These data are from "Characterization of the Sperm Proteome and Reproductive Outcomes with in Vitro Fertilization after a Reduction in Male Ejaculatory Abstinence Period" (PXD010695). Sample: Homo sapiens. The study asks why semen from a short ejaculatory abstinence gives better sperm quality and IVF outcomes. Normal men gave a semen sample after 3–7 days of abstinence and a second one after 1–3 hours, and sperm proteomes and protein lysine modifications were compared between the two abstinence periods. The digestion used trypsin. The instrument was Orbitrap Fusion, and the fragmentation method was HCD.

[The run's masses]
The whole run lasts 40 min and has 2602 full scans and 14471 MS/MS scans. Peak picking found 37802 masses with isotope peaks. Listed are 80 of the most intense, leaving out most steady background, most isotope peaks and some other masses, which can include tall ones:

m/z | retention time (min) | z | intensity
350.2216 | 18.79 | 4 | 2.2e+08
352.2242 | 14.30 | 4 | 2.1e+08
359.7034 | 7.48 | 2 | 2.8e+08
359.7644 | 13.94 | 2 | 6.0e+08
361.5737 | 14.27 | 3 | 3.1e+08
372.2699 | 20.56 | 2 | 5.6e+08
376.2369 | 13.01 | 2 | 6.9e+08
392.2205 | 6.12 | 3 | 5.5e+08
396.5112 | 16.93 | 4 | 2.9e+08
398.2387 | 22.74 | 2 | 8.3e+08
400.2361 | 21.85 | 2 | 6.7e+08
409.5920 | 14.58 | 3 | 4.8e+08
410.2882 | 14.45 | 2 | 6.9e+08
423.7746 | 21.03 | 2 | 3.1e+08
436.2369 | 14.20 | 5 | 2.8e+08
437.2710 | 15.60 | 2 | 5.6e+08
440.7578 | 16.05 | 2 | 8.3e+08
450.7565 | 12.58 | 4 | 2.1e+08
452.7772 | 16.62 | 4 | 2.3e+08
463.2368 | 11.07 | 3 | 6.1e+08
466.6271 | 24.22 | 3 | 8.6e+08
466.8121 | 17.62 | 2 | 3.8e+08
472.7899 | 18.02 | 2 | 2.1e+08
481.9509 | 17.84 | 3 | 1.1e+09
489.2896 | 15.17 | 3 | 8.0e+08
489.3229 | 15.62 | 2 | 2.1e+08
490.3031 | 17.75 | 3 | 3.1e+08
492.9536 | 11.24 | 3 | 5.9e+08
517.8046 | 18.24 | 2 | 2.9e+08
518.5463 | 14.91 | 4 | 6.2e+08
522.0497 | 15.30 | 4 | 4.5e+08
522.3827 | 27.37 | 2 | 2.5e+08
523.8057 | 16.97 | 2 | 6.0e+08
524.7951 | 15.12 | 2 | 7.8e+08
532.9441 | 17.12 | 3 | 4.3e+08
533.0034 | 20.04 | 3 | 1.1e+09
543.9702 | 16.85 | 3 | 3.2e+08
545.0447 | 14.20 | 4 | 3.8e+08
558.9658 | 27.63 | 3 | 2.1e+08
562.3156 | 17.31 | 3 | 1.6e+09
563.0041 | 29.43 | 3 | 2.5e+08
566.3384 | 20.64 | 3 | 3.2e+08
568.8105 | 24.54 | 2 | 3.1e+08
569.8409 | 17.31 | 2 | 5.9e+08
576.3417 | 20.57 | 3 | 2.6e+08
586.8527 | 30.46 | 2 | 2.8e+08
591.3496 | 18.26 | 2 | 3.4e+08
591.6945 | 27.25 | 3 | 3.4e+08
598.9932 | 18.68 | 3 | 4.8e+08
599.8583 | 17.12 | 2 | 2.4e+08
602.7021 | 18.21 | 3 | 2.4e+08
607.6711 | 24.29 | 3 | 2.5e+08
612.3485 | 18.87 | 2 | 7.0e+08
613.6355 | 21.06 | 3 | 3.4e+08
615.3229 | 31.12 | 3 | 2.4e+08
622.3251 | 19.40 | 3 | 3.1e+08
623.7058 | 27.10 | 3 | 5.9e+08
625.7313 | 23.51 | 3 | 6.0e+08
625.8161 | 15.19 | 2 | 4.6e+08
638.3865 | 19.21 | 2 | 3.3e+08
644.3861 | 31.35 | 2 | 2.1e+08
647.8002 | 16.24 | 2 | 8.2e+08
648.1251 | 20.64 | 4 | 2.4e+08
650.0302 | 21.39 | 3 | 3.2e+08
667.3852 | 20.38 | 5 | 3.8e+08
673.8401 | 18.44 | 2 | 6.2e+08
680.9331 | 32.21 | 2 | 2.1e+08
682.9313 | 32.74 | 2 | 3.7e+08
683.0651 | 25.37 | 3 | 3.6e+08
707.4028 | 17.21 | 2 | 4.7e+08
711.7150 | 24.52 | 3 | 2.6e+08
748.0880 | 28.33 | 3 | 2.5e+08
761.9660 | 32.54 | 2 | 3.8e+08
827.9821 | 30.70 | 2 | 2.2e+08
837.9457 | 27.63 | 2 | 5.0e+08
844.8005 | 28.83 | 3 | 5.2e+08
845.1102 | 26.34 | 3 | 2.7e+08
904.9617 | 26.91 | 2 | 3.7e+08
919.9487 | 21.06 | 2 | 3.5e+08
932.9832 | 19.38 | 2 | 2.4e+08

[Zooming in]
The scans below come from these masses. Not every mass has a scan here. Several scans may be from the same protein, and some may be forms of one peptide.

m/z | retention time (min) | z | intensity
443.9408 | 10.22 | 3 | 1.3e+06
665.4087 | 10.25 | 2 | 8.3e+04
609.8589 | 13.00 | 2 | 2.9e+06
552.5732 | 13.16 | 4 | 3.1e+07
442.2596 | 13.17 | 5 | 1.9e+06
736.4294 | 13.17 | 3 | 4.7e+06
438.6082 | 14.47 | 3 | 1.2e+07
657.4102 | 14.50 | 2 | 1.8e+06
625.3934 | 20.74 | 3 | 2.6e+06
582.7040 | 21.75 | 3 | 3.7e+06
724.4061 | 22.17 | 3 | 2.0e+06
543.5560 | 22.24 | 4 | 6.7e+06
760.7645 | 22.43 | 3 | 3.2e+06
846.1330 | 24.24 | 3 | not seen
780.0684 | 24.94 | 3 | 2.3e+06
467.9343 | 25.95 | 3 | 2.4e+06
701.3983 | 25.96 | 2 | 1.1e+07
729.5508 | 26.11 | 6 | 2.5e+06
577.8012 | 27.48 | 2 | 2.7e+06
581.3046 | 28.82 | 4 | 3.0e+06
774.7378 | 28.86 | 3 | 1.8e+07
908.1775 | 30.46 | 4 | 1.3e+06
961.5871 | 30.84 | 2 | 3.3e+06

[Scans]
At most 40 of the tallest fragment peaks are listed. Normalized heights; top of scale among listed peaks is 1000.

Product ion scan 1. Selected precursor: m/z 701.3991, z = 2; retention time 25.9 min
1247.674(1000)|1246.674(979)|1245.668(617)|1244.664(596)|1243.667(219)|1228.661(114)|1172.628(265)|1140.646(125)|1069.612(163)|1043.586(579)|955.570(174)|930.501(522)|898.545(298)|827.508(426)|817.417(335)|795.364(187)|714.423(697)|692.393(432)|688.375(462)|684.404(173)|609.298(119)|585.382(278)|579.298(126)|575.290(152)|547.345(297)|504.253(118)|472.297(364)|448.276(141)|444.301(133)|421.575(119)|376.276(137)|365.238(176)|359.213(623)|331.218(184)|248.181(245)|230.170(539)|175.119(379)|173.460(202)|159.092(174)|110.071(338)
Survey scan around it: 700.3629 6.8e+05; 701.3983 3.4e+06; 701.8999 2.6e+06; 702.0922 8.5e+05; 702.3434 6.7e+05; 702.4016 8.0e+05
Top candidate: (+229.16)-EILELAGNASR, probability 99%
Annotation: 175.119 -> y1, 230.170 -> tag ion, 331.218 -> a1, 359.213 -> b1, 444.301 -> a2, 472.297 -> b2, 504.253 -> y5, 575.290 -> y6, 585.382 -> b3, 688.375 -> y7, 692.393 -> precursor-H2O++, 714.423 -> b4, 817.417 -> y8, 827.508 -> b5, 898.545 -> b6, 930.501 -> y9, 955.570 -> b7, 1043.586 -> y10, 1069.612 -> b8, 1140.646 -> b9

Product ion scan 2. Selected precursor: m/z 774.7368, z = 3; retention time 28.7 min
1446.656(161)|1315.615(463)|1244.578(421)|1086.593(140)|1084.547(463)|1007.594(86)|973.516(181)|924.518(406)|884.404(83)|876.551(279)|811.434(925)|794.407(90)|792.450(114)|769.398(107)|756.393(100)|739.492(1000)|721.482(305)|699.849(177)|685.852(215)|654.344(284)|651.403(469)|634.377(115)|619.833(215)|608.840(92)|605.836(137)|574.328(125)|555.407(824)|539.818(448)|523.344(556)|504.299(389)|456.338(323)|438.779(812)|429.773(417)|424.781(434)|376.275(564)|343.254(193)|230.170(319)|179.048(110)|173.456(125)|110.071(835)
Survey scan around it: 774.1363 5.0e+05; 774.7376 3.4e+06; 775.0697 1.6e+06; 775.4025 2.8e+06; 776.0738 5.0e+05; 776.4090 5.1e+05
Top candidate: (+229.16)-LIVPSHMAC(+57.02)C(+57.02)LC(+57.02)QFK(+229.16), probability 99%
Annotation: 110.071 -> imm H, 230.170 -> tag ion, 343.254 -> b1, 376.275 -> y1, 429.773 -> b6-H2O++, 438.779 -> b6++, 456.338 -> b2, 504.299 -> b7++, 523.344 -> y2, 539.818 -> b8++, 555.407 -> b3, 619.833 -> b9++, 634.377 -> y3-NH3, 651.403 -> y3, 699.849 -> b10++, 721.482 -> b5-H2O, 739.492 -> b5, 756.393 -> b11++, 794.407 -> y4-NH3, 811.434 -> y4, 876.551 -> b6, 884.404 -> y12++, 924.518 -> y5, 1007.594 -> b7, 1084.547 -> y6, 1244.578 -> y7, 1315.615 -> y8, 1446.656 -> y9

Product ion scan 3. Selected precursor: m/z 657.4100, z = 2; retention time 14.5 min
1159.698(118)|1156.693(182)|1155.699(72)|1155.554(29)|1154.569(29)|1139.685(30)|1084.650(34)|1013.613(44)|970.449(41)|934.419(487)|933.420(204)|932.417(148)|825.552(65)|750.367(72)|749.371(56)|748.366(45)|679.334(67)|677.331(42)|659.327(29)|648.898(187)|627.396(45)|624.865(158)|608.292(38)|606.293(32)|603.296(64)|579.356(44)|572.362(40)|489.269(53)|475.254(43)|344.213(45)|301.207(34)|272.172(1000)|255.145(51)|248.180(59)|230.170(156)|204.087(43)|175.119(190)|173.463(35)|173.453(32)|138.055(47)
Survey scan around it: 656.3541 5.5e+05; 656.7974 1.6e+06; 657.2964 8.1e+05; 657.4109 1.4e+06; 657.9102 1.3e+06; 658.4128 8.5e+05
Top candidate: (+229.16)-AGMPK(+229.16)PVR, probability 90%
Annotation: 175.119 -> y1, 230.170 -> tag ion, 301.207 -> b1, 489.269 -> b3, 648.898 -> precursor-NH3++, 825.552 -> y5, 1013.613 -> y7

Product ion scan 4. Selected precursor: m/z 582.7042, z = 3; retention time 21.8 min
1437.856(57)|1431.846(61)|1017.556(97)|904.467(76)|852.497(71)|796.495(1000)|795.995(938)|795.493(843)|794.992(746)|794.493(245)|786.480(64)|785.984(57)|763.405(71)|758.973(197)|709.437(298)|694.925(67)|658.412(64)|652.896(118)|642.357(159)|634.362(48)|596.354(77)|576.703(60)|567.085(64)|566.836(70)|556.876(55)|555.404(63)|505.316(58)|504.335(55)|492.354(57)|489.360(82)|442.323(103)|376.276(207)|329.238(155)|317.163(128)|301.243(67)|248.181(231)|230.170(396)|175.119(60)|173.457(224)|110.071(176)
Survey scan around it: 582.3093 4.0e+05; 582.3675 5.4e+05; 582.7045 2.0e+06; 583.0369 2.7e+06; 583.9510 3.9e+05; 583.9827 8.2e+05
Top candidate: (+229.16)-VLLAK(+229.16)EEEK(+229.16), probability 99%
Annotation: 230.170 -> tag ion, 301.243 -> a1, 329.238 -> b1, 376.276 -> y1, 442.323 -> b2, 492.354 -> b5++, 505.316 -> y2, 555.404 -> b3, 556.876 -> b6++, 576.703 -> precursor-H2O+++, 596.354 -> y6++, 634.362 -> y3, 652.896 -> y7++, 709.437 -> y8++, 763.405 -> y4

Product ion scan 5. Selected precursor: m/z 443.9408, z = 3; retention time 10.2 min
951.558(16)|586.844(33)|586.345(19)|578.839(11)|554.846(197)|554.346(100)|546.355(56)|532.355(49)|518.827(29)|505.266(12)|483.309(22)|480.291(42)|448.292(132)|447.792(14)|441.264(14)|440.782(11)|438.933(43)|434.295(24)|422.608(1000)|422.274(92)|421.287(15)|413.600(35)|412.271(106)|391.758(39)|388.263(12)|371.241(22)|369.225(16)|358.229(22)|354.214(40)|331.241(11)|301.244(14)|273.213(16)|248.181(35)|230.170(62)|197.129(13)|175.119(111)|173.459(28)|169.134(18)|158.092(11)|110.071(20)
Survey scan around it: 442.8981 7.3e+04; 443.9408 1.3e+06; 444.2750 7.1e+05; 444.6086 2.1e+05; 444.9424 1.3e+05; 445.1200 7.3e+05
Top candidate: (+229.16)-AGM(+15.99)PK(+229.16)PVR, probability 90%
Annotation: 158.092 -> y1-NH3, 175.119 -> y1, 230.170 -> tag ion, 273.213 -> a1, 354.214 -> y3-NH3, 358.229 -> b2, 371.241 -> y3, 422.608 -> precursor-CH4SO+++, 441.264 -> b3-CH4SO, 480.291 -> b5++, 505.266 -> b3

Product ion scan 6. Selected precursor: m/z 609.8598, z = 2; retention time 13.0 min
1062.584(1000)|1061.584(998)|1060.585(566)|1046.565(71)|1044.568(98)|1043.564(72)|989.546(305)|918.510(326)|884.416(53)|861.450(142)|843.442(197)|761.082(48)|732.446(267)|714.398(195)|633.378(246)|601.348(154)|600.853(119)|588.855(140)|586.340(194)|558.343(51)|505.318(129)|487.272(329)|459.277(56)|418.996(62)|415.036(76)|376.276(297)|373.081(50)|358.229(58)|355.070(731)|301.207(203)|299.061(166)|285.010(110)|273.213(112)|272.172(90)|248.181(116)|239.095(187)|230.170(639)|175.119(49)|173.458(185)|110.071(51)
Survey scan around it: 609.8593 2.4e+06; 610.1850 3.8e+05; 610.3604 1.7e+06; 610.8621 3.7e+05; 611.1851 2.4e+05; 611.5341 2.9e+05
Top candidate: (+229.16)-AGEVQEK(+229.16), probability 99%
Annotation: 230.170 -> tag ion, 273.213 -> a1, 301.207 -> b1, 358.229 -> b2, 376.276 -> y1, 459.277 -> a3, 487.272 -> b3, 505.318 -> y2, 558.343 -> a4, 586.340 -> b4, 600.853 -> precursor-H2O++, 601.348 -> precursor-NH3++, 633.378 -> y3, 714.398 -> b5, 732.446 -> y4, 843.442 -> b6, 918.510 -> y6

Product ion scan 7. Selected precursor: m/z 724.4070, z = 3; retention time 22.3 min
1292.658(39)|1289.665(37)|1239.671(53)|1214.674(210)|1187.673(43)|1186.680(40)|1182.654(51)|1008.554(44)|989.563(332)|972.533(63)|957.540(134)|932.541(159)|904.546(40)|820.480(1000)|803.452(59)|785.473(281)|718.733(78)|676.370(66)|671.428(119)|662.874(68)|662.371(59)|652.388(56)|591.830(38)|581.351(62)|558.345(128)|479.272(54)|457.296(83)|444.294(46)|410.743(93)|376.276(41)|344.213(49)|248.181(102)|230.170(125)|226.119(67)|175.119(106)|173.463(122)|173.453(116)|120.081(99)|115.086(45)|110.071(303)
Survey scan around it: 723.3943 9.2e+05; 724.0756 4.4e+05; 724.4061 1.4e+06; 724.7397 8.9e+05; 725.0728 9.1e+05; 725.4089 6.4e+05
Top candidate: (+229.16)-NITLNFGPQHPAAHGVLR, probability 99%
Annotation: 110.071 -> imm H, 120.081 -> imm F, 175.119 -> y1, 226.119 -> PQ internal, 230.170 -> tag ion, 344.213 -> b1, 410.743 -> y8++, 444.294 -> y4, 457.296 -> b2, 479.272 -> y9++, 558.345 -> b3, 581.351 -> y5, 591.830 -> y11++, 652.388 -> y6, 671.428 -> b4, 676.370 -> b10++, 718.733 -> precursor-NH3+++, 785.473 -> b5, 803.452 -> y8-NH3, 820.480 -> y8, 904.546 -> a6, 932.541 -> b6, 957.540 -> y9, 972.533 -> b7-NH3, 989.563 -> b7, 1182.654 -> y11, 1186.680 -> a9, 1214.674 -> b9, 1239.671 -> y12

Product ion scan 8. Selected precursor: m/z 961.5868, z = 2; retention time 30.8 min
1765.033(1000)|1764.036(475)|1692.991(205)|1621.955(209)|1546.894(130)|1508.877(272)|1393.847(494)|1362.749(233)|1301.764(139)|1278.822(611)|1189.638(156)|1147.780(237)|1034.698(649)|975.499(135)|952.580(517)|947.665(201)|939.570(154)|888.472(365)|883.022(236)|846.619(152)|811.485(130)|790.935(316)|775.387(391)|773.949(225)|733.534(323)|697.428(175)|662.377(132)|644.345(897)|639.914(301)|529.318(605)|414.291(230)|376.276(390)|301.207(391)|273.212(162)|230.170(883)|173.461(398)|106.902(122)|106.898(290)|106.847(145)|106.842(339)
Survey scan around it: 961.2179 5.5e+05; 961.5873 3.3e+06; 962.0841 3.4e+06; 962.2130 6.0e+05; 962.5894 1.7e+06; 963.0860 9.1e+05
Top candidate: (+229.16)-ALDDMISTLK(+229.16)K(+229.16), probability 99%
Annotation: 230.170 -> tag ion, 273.212 -> a1, 301.207 -> b1, 376.276 -> y1, 414.291 -> b2, 529.318 -> b3, 639.914 -> y7++, 644.345 -> b4, 697.428 -> y8++, 733.534 -> y2, 773.949 -> b10++, 775.387 -> b5, 811.485 -> y10++, 846.619 -> y3, 888.472 -> b6, 947.665 -> y4, 952.580 -> precursor-H2O++, 975.499 -> b7, 1034.698 -> y5, 1147.780 -> y6, 1189.638 -> b9, 1278.822 -> y7, 1393.847 -> y8, 1508.877 -> y9, 1546.894 -> b10, 1621.955 -> y10

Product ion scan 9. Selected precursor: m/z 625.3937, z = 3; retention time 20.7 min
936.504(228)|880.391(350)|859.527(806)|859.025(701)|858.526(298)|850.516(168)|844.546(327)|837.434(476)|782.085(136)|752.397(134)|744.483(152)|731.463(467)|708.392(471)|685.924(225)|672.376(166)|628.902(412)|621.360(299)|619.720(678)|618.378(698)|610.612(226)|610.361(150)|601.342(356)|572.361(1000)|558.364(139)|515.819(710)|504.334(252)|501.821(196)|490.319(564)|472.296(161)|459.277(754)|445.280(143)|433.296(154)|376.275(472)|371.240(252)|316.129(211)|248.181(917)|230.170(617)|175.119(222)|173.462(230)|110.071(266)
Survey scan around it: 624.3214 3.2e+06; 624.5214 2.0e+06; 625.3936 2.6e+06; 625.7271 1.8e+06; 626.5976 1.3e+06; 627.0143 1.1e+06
Top candidate: (+229.16)-NK(+229.16)SEILLNQK(+229.16), probability 99%
Annotation: 230.170 -> tag ion, 376.275 -> y1, 459.277 -> b4++, 504.334 -> y2, 515.819 -> b5++, 572.361 -> b6++, 618.378 -> y3, 619.720 -> precursor-NH3+++, 628.902 -> b7++, 685.924 -> b8++, 731.463 -> y4, 844.546 -> y5

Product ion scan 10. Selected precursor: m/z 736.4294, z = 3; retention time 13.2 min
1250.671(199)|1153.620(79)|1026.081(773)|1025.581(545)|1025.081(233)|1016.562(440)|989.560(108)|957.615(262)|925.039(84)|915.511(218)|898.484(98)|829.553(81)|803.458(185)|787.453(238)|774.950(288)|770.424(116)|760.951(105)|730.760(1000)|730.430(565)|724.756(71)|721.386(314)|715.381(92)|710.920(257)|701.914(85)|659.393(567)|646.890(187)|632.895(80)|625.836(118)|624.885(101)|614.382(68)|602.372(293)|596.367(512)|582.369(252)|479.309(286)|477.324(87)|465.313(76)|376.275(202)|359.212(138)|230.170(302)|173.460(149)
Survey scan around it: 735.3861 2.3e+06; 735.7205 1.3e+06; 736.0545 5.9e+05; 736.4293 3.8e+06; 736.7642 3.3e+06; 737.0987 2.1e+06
Top candidate: (+229.16)-ELK(+229.16)QPHTQQGPEK(+229.16), probability 99%
Annotation: 230.170 -> tag ion, 359.212 -> b1, 376.275 -> y1, 479.309 -> b4++, 596.367 -> b6++, 602.372 -> y3, 625.836 -> y9++, 646.890 -> b7++, 659.393 -> y4, 701.914 -> b8-H2O++, 710.920 -> b8++, 730.430 -> precursor-H2O+++, 730.760 -> precursor-NH3+++, 770.424 -> y5-NH3, 774.950 -> b9++, 787.453 -> y5, 803.458 -> b10++, 829.553 -> b3, 898.484 -> y6-NH3, 915.511 -> y6, 925.039 -> y12++, 957.615 -> b4, 1016.562 -> y7, 1153.620 -> y8, 1250.671 -> y9

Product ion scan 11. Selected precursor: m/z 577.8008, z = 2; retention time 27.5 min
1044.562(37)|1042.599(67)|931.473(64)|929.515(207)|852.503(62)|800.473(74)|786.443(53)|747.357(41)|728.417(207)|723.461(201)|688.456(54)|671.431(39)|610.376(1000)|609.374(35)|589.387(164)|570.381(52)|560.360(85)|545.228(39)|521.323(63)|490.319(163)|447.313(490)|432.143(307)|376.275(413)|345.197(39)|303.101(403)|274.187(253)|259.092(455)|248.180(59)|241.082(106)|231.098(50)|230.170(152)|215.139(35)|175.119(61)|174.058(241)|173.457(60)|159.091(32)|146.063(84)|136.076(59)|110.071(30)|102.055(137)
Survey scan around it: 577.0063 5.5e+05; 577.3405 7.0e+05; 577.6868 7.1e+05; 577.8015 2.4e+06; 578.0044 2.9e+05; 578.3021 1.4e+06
Top candidate: (+42.01)-MEEIYAK(+229.16), probability 99%
Annotation: 102.055 -> imm E, 136.076 -> imm Y, 146.063 -> a1, 174.058 -> b1, 230.170 -> tag ion, 231.098 -> EE-CO internal, 241.082 -> EE-H2O internal, 259.092 -> EE internal, 303.101 -> b2, 376.275 -> y1, 432.143 -> b3, 447.313 -> y2, 545.228 -> b4, 610.376 -> y3, 723.461 -> y4, 852.503 -> y5

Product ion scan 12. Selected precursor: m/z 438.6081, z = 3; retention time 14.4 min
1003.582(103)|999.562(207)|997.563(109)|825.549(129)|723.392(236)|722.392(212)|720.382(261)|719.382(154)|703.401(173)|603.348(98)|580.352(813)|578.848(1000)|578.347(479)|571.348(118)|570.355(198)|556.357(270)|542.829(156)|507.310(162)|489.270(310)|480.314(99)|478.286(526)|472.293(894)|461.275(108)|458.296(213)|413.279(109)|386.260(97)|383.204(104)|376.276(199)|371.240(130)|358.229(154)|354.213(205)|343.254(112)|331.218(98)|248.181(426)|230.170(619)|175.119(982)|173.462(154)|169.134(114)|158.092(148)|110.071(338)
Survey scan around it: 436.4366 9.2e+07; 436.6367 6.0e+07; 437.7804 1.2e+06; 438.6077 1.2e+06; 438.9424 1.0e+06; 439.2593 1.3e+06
The same neutral mass as scan 3, at another charge and at about the same time. The peaks in common include scan 3's b3, y1 and y5.
Top candidate: (+229.16)-AGMPK(+229.16)PVR, probability 99%
Annotation: 158.092 -> y1-NH3, 175.119 -> y1, 230.170 -> tag ion, 354.213 -> y3-NH3, 358.229 -> b2, 371.240 -> y3, 413.279 -> y5++, 461.275 -> a3, 472.293 -> b5++, 489.270 -> b3, 507.310 -> y7++, 570.355 -> b7++, 825.549 -> y5

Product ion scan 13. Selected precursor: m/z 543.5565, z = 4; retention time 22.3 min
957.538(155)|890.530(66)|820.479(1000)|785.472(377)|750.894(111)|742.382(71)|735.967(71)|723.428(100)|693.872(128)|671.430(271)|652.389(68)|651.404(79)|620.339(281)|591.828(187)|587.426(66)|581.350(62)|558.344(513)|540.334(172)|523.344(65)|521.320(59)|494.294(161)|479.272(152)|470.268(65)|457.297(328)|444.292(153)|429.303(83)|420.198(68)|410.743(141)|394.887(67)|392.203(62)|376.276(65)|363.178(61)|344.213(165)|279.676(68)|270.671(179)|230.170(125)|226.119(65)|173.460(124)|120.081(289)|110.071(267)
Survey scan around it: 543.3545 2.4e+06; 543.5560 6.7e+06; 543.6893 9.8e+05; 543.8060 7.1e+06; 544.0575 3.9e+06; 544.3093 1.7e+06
The same neutral mass as scan 7, in a different charge state and at about the same time. Shared peaks include that scan's y4, y5, y6, y8, y8++, y9, y9++ and y11++.
Top candidate: (+229.16)-NITLNFGPQHPAAHGVLR, probability 99%
Annotation: 110.071 -> imm H, 120.081 -> imm F, 226.119 -> PQ internal, 230.170 -> tag ion, 344.213 -> b1, 363.178 -> PQH internal, 394.887 -> y11+++, 410.743 -> y8++, 420.198 -> GPQH internal, 429.303 -> a2, 444.292 -> y4, 457.297 -> b2, 479.272 -> y9++, 540.334 -> b3-H2O, 558.344 -> b3, 581.350 -> y5, 591.828 -> y11++, 620.339 -> y12++, 652.389 -> y6, 671.430 -> b4, 693.872 -> y13++, 723.428 -> y7, 742.382 -> y14-NH3++, 750.894 -> y14++, 785.472 -> b5, 820.479 -> y8, 957.538 -> y9

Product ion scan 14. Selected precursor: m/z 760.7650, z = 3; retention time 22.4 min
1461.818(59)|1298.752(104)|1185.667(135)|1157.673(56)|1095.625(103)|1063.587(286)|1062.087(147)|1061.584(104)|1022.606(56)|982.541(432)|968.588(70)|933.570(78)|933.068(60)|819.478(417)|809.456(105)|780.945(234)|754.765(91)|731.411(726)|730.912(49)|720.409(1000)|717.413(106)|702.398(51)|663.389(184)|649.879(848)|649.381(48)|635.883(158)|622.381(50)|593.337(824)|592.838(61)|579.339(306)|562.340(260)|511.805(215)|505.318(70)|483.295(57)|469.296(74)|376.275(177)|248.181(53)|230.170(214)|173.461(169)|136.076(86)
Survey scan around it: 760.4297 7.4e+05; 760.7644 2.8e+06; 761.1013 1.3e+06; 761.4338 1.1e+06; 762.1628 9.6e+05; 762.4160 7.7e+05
Top candidate: unassigned

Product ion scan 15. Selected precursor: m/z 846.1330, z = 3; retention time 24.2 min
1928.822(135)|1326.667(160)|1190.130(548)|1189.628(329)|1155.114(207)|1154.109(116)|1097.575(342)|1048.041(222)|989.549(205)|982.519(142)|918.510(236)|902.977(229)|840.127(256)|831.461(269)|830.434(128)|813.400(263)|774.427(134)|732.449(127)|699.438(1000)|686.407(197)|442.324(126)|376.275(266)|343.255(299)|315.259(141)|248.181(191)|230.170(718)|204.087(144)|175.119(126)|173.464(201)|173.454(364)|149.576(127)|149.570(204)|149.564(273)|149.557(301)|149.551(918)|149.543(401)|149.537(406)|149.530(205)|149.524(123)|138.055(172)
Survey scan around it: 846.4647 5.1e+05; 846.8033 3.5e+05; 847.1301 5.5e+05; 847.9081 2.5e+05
Compared with scan 6, this peptide measures about 1317.67 Da heavier. The peaks in common include scan 6's y1, y4 and y6.
Top candidate: (+229.16)-IVMEETEEK(+229.16)AGEVQEK(+229.16), probability 99%
Annotation: 230.170 -> tag ion, 315.259 -> a1, 343.255 -> b1, 376.275 -> y1, 442.324 -> b2, 732.449 -> y4, 774.427 -> b9++, 840.127 -> precursor-H2O+++, 902.977 -> b12++, 918.510 -> y6, 982.519 -> y13++, 989.549 -> y7, 1048.041 -> y14++, 1097.575 -> y15++

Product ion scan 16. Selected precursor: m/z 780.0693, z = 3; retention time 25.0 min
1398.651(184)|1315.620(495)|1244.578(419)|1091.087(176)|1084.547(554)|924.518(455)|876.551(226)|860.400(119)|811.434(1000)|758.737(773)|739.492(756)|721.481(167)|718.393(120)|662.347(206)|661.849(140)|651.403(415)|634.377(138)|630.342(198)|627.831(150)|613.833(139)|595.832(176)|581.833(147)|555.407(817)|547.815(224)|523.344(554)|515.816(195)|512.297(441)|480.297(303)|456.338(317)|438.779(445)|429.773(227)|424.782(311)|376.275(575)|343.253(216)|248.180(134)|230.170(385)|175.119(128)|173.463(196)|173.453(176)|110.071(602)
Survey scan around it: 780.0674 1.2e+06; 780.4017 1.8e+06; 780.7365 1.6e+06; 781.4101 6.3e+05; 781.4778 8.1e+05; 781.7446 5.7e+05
Compared with scan 2, this peptide measures about 16.00 Da heavier. Recurring here: scan 2's y1, y2, y3, y4, y5, y6, y7 and y8. Moved by the same mass, divided by the ion's charge: that scan's b7++ to 512.297, b8++ to 547.815, b9++ to 627.831.
Top candidate: (+229.16)-LIVPSHM(+15.99)AC(+57.02)C(+57.02)LC(+57.02)QFK(+229.16), probability 99%
Annotation: 110.071 -> imm H, 230.170 -> tag ion, 343.253 -> b1, 376.275 -> y1, 429.773 -> b6-H2O++, 438.779 -> b6++, 456.338 -> b2, 512.297 -> b7++, 523.344 -> y2, 547.815 -> b8++, 555.407 -> b3, 627.831 -> b9++, 634.377 -> y3-NH3, 651.403 -> y3, 721.481 -> b5-H2O, 739.492 -> b5, 758.737 -> precursor-CH4SO+++, 811.434 -> y4, 876.551 -> b6, 924.518 -> y5, 1084.547 -> y6, 1244.578 -> y7, 1315.620 -> y8, 1398.651 -> y9-CH4SO

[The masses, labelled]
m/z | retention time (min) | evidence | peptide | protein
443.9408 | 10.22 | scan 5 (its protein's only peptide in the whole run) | (+229.16)-AGM(+15.99)PK(+229.16)PVR | ACTR10 (rests on one peptide)
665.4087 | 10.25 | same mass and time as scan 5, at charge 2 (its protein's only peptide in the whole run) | (+229.16)-AGM(+15.99)PK(+229.16)PVR | ACTR10 (rests on one peptide)
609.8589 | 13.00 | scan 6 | (+229.16)-AGEVQEK(+229.16) | CFAP251
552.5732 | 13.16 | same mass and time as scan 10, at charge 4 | (+229.16)-ELK(+229.16)QPHTQQGPEK(+229.16) | LRRC37A3
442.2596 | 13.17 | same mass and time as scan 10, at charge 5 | (+229.16)-ELK(+229.16)QPHTQQGPEK(+229.16) | LRRC37A3
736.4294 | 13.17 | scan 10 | (+229.16)-ELK(+229.16)QPHTQQGPEK(+229.16) | LRRC37A3
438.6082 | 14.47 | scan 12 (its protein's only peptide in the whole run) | (+229.16)-AGMPK(+229.16)PVR | ACTR10 (rests on one peptide)
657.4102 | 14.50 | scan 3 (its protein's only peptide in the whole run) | (+229.16)-AGMPK(+229.16)PVR | ACTR10 (rests on one peptide)
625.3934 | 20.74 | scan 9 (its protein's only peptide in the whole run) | (+229.16)-NK(+229.16)SEILLNQK(+229.16) | CFAP276 (rests on one peptide)
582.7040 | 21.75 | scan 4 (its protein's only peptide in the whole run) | (+229.16)-VLLAK(+229.16)EEEK(+229.16) | SPATA24 (or a close relative) (rests on one peptide)
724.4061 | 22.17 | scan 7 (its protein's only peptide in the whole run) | (+229.16)-NITLNFGPQHPAAHGVLR | NDUFS2 (rests on one peptide)
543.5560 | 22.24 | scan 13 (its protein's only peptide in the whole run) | (+229.16)-NITLNFGPQHPAAHGVLR | NDUFS2 (rests on one peptide)
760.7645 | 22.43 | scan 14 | unassigned | -
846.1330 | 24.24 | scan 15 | (+229.16)-IVMEETEEK(+229.16)AGEVQEK(+229.16) | CFAP251
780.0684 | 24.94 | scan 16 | (+229.16)-LIVPSHM(+15.99)AC(+57.02)C(+57.02)LC(+57.02)QFK(+229.16) | LRRC37A3
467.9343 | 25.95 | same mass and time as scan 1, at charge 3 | (+229.16)-EILELAGNASR | H2AC1
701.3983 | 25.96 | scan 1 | (+229.16)-EILELAGNASR | H2AC1
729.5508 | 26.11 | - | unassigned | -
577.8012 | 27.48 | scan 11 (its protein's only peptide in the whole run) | (+42.01)-MEEIYAK(+229.16) | NUP43 (rests on one peptide)
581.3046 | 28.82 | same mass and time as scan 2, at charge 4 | (+229.16)-LIVPSHMAC(+57.02)C(+57.02)LC(+57.02)QFK(+229.16) | LRRC37A3
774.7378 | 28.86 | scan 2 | (+229.16)-LIVPSHMAC(+57.02)C(+57.02)LC(+57.02)QFK(+229.16) | LRRC37A3
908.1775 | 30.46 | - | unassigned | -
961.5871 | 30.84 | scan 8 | (+229.16)-ALDDMISTLK(+229.16)K(+229.16) | CCT3

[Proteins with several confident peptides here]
- Scans 2, 10 and 16: 2 peptides of Leucine-rich repeat-containing protein 37A3 (LRRC37A3, O60309). These scans cover residues 1018-1032 and 1213-1225 of its 1634 residues.
- Scans 6 and 15: 2 peptides of Cilia- and flagella-associated protein 251 (CFAP251, Q8TBY9). These scans cover residues 72-87 of its 1149 residues.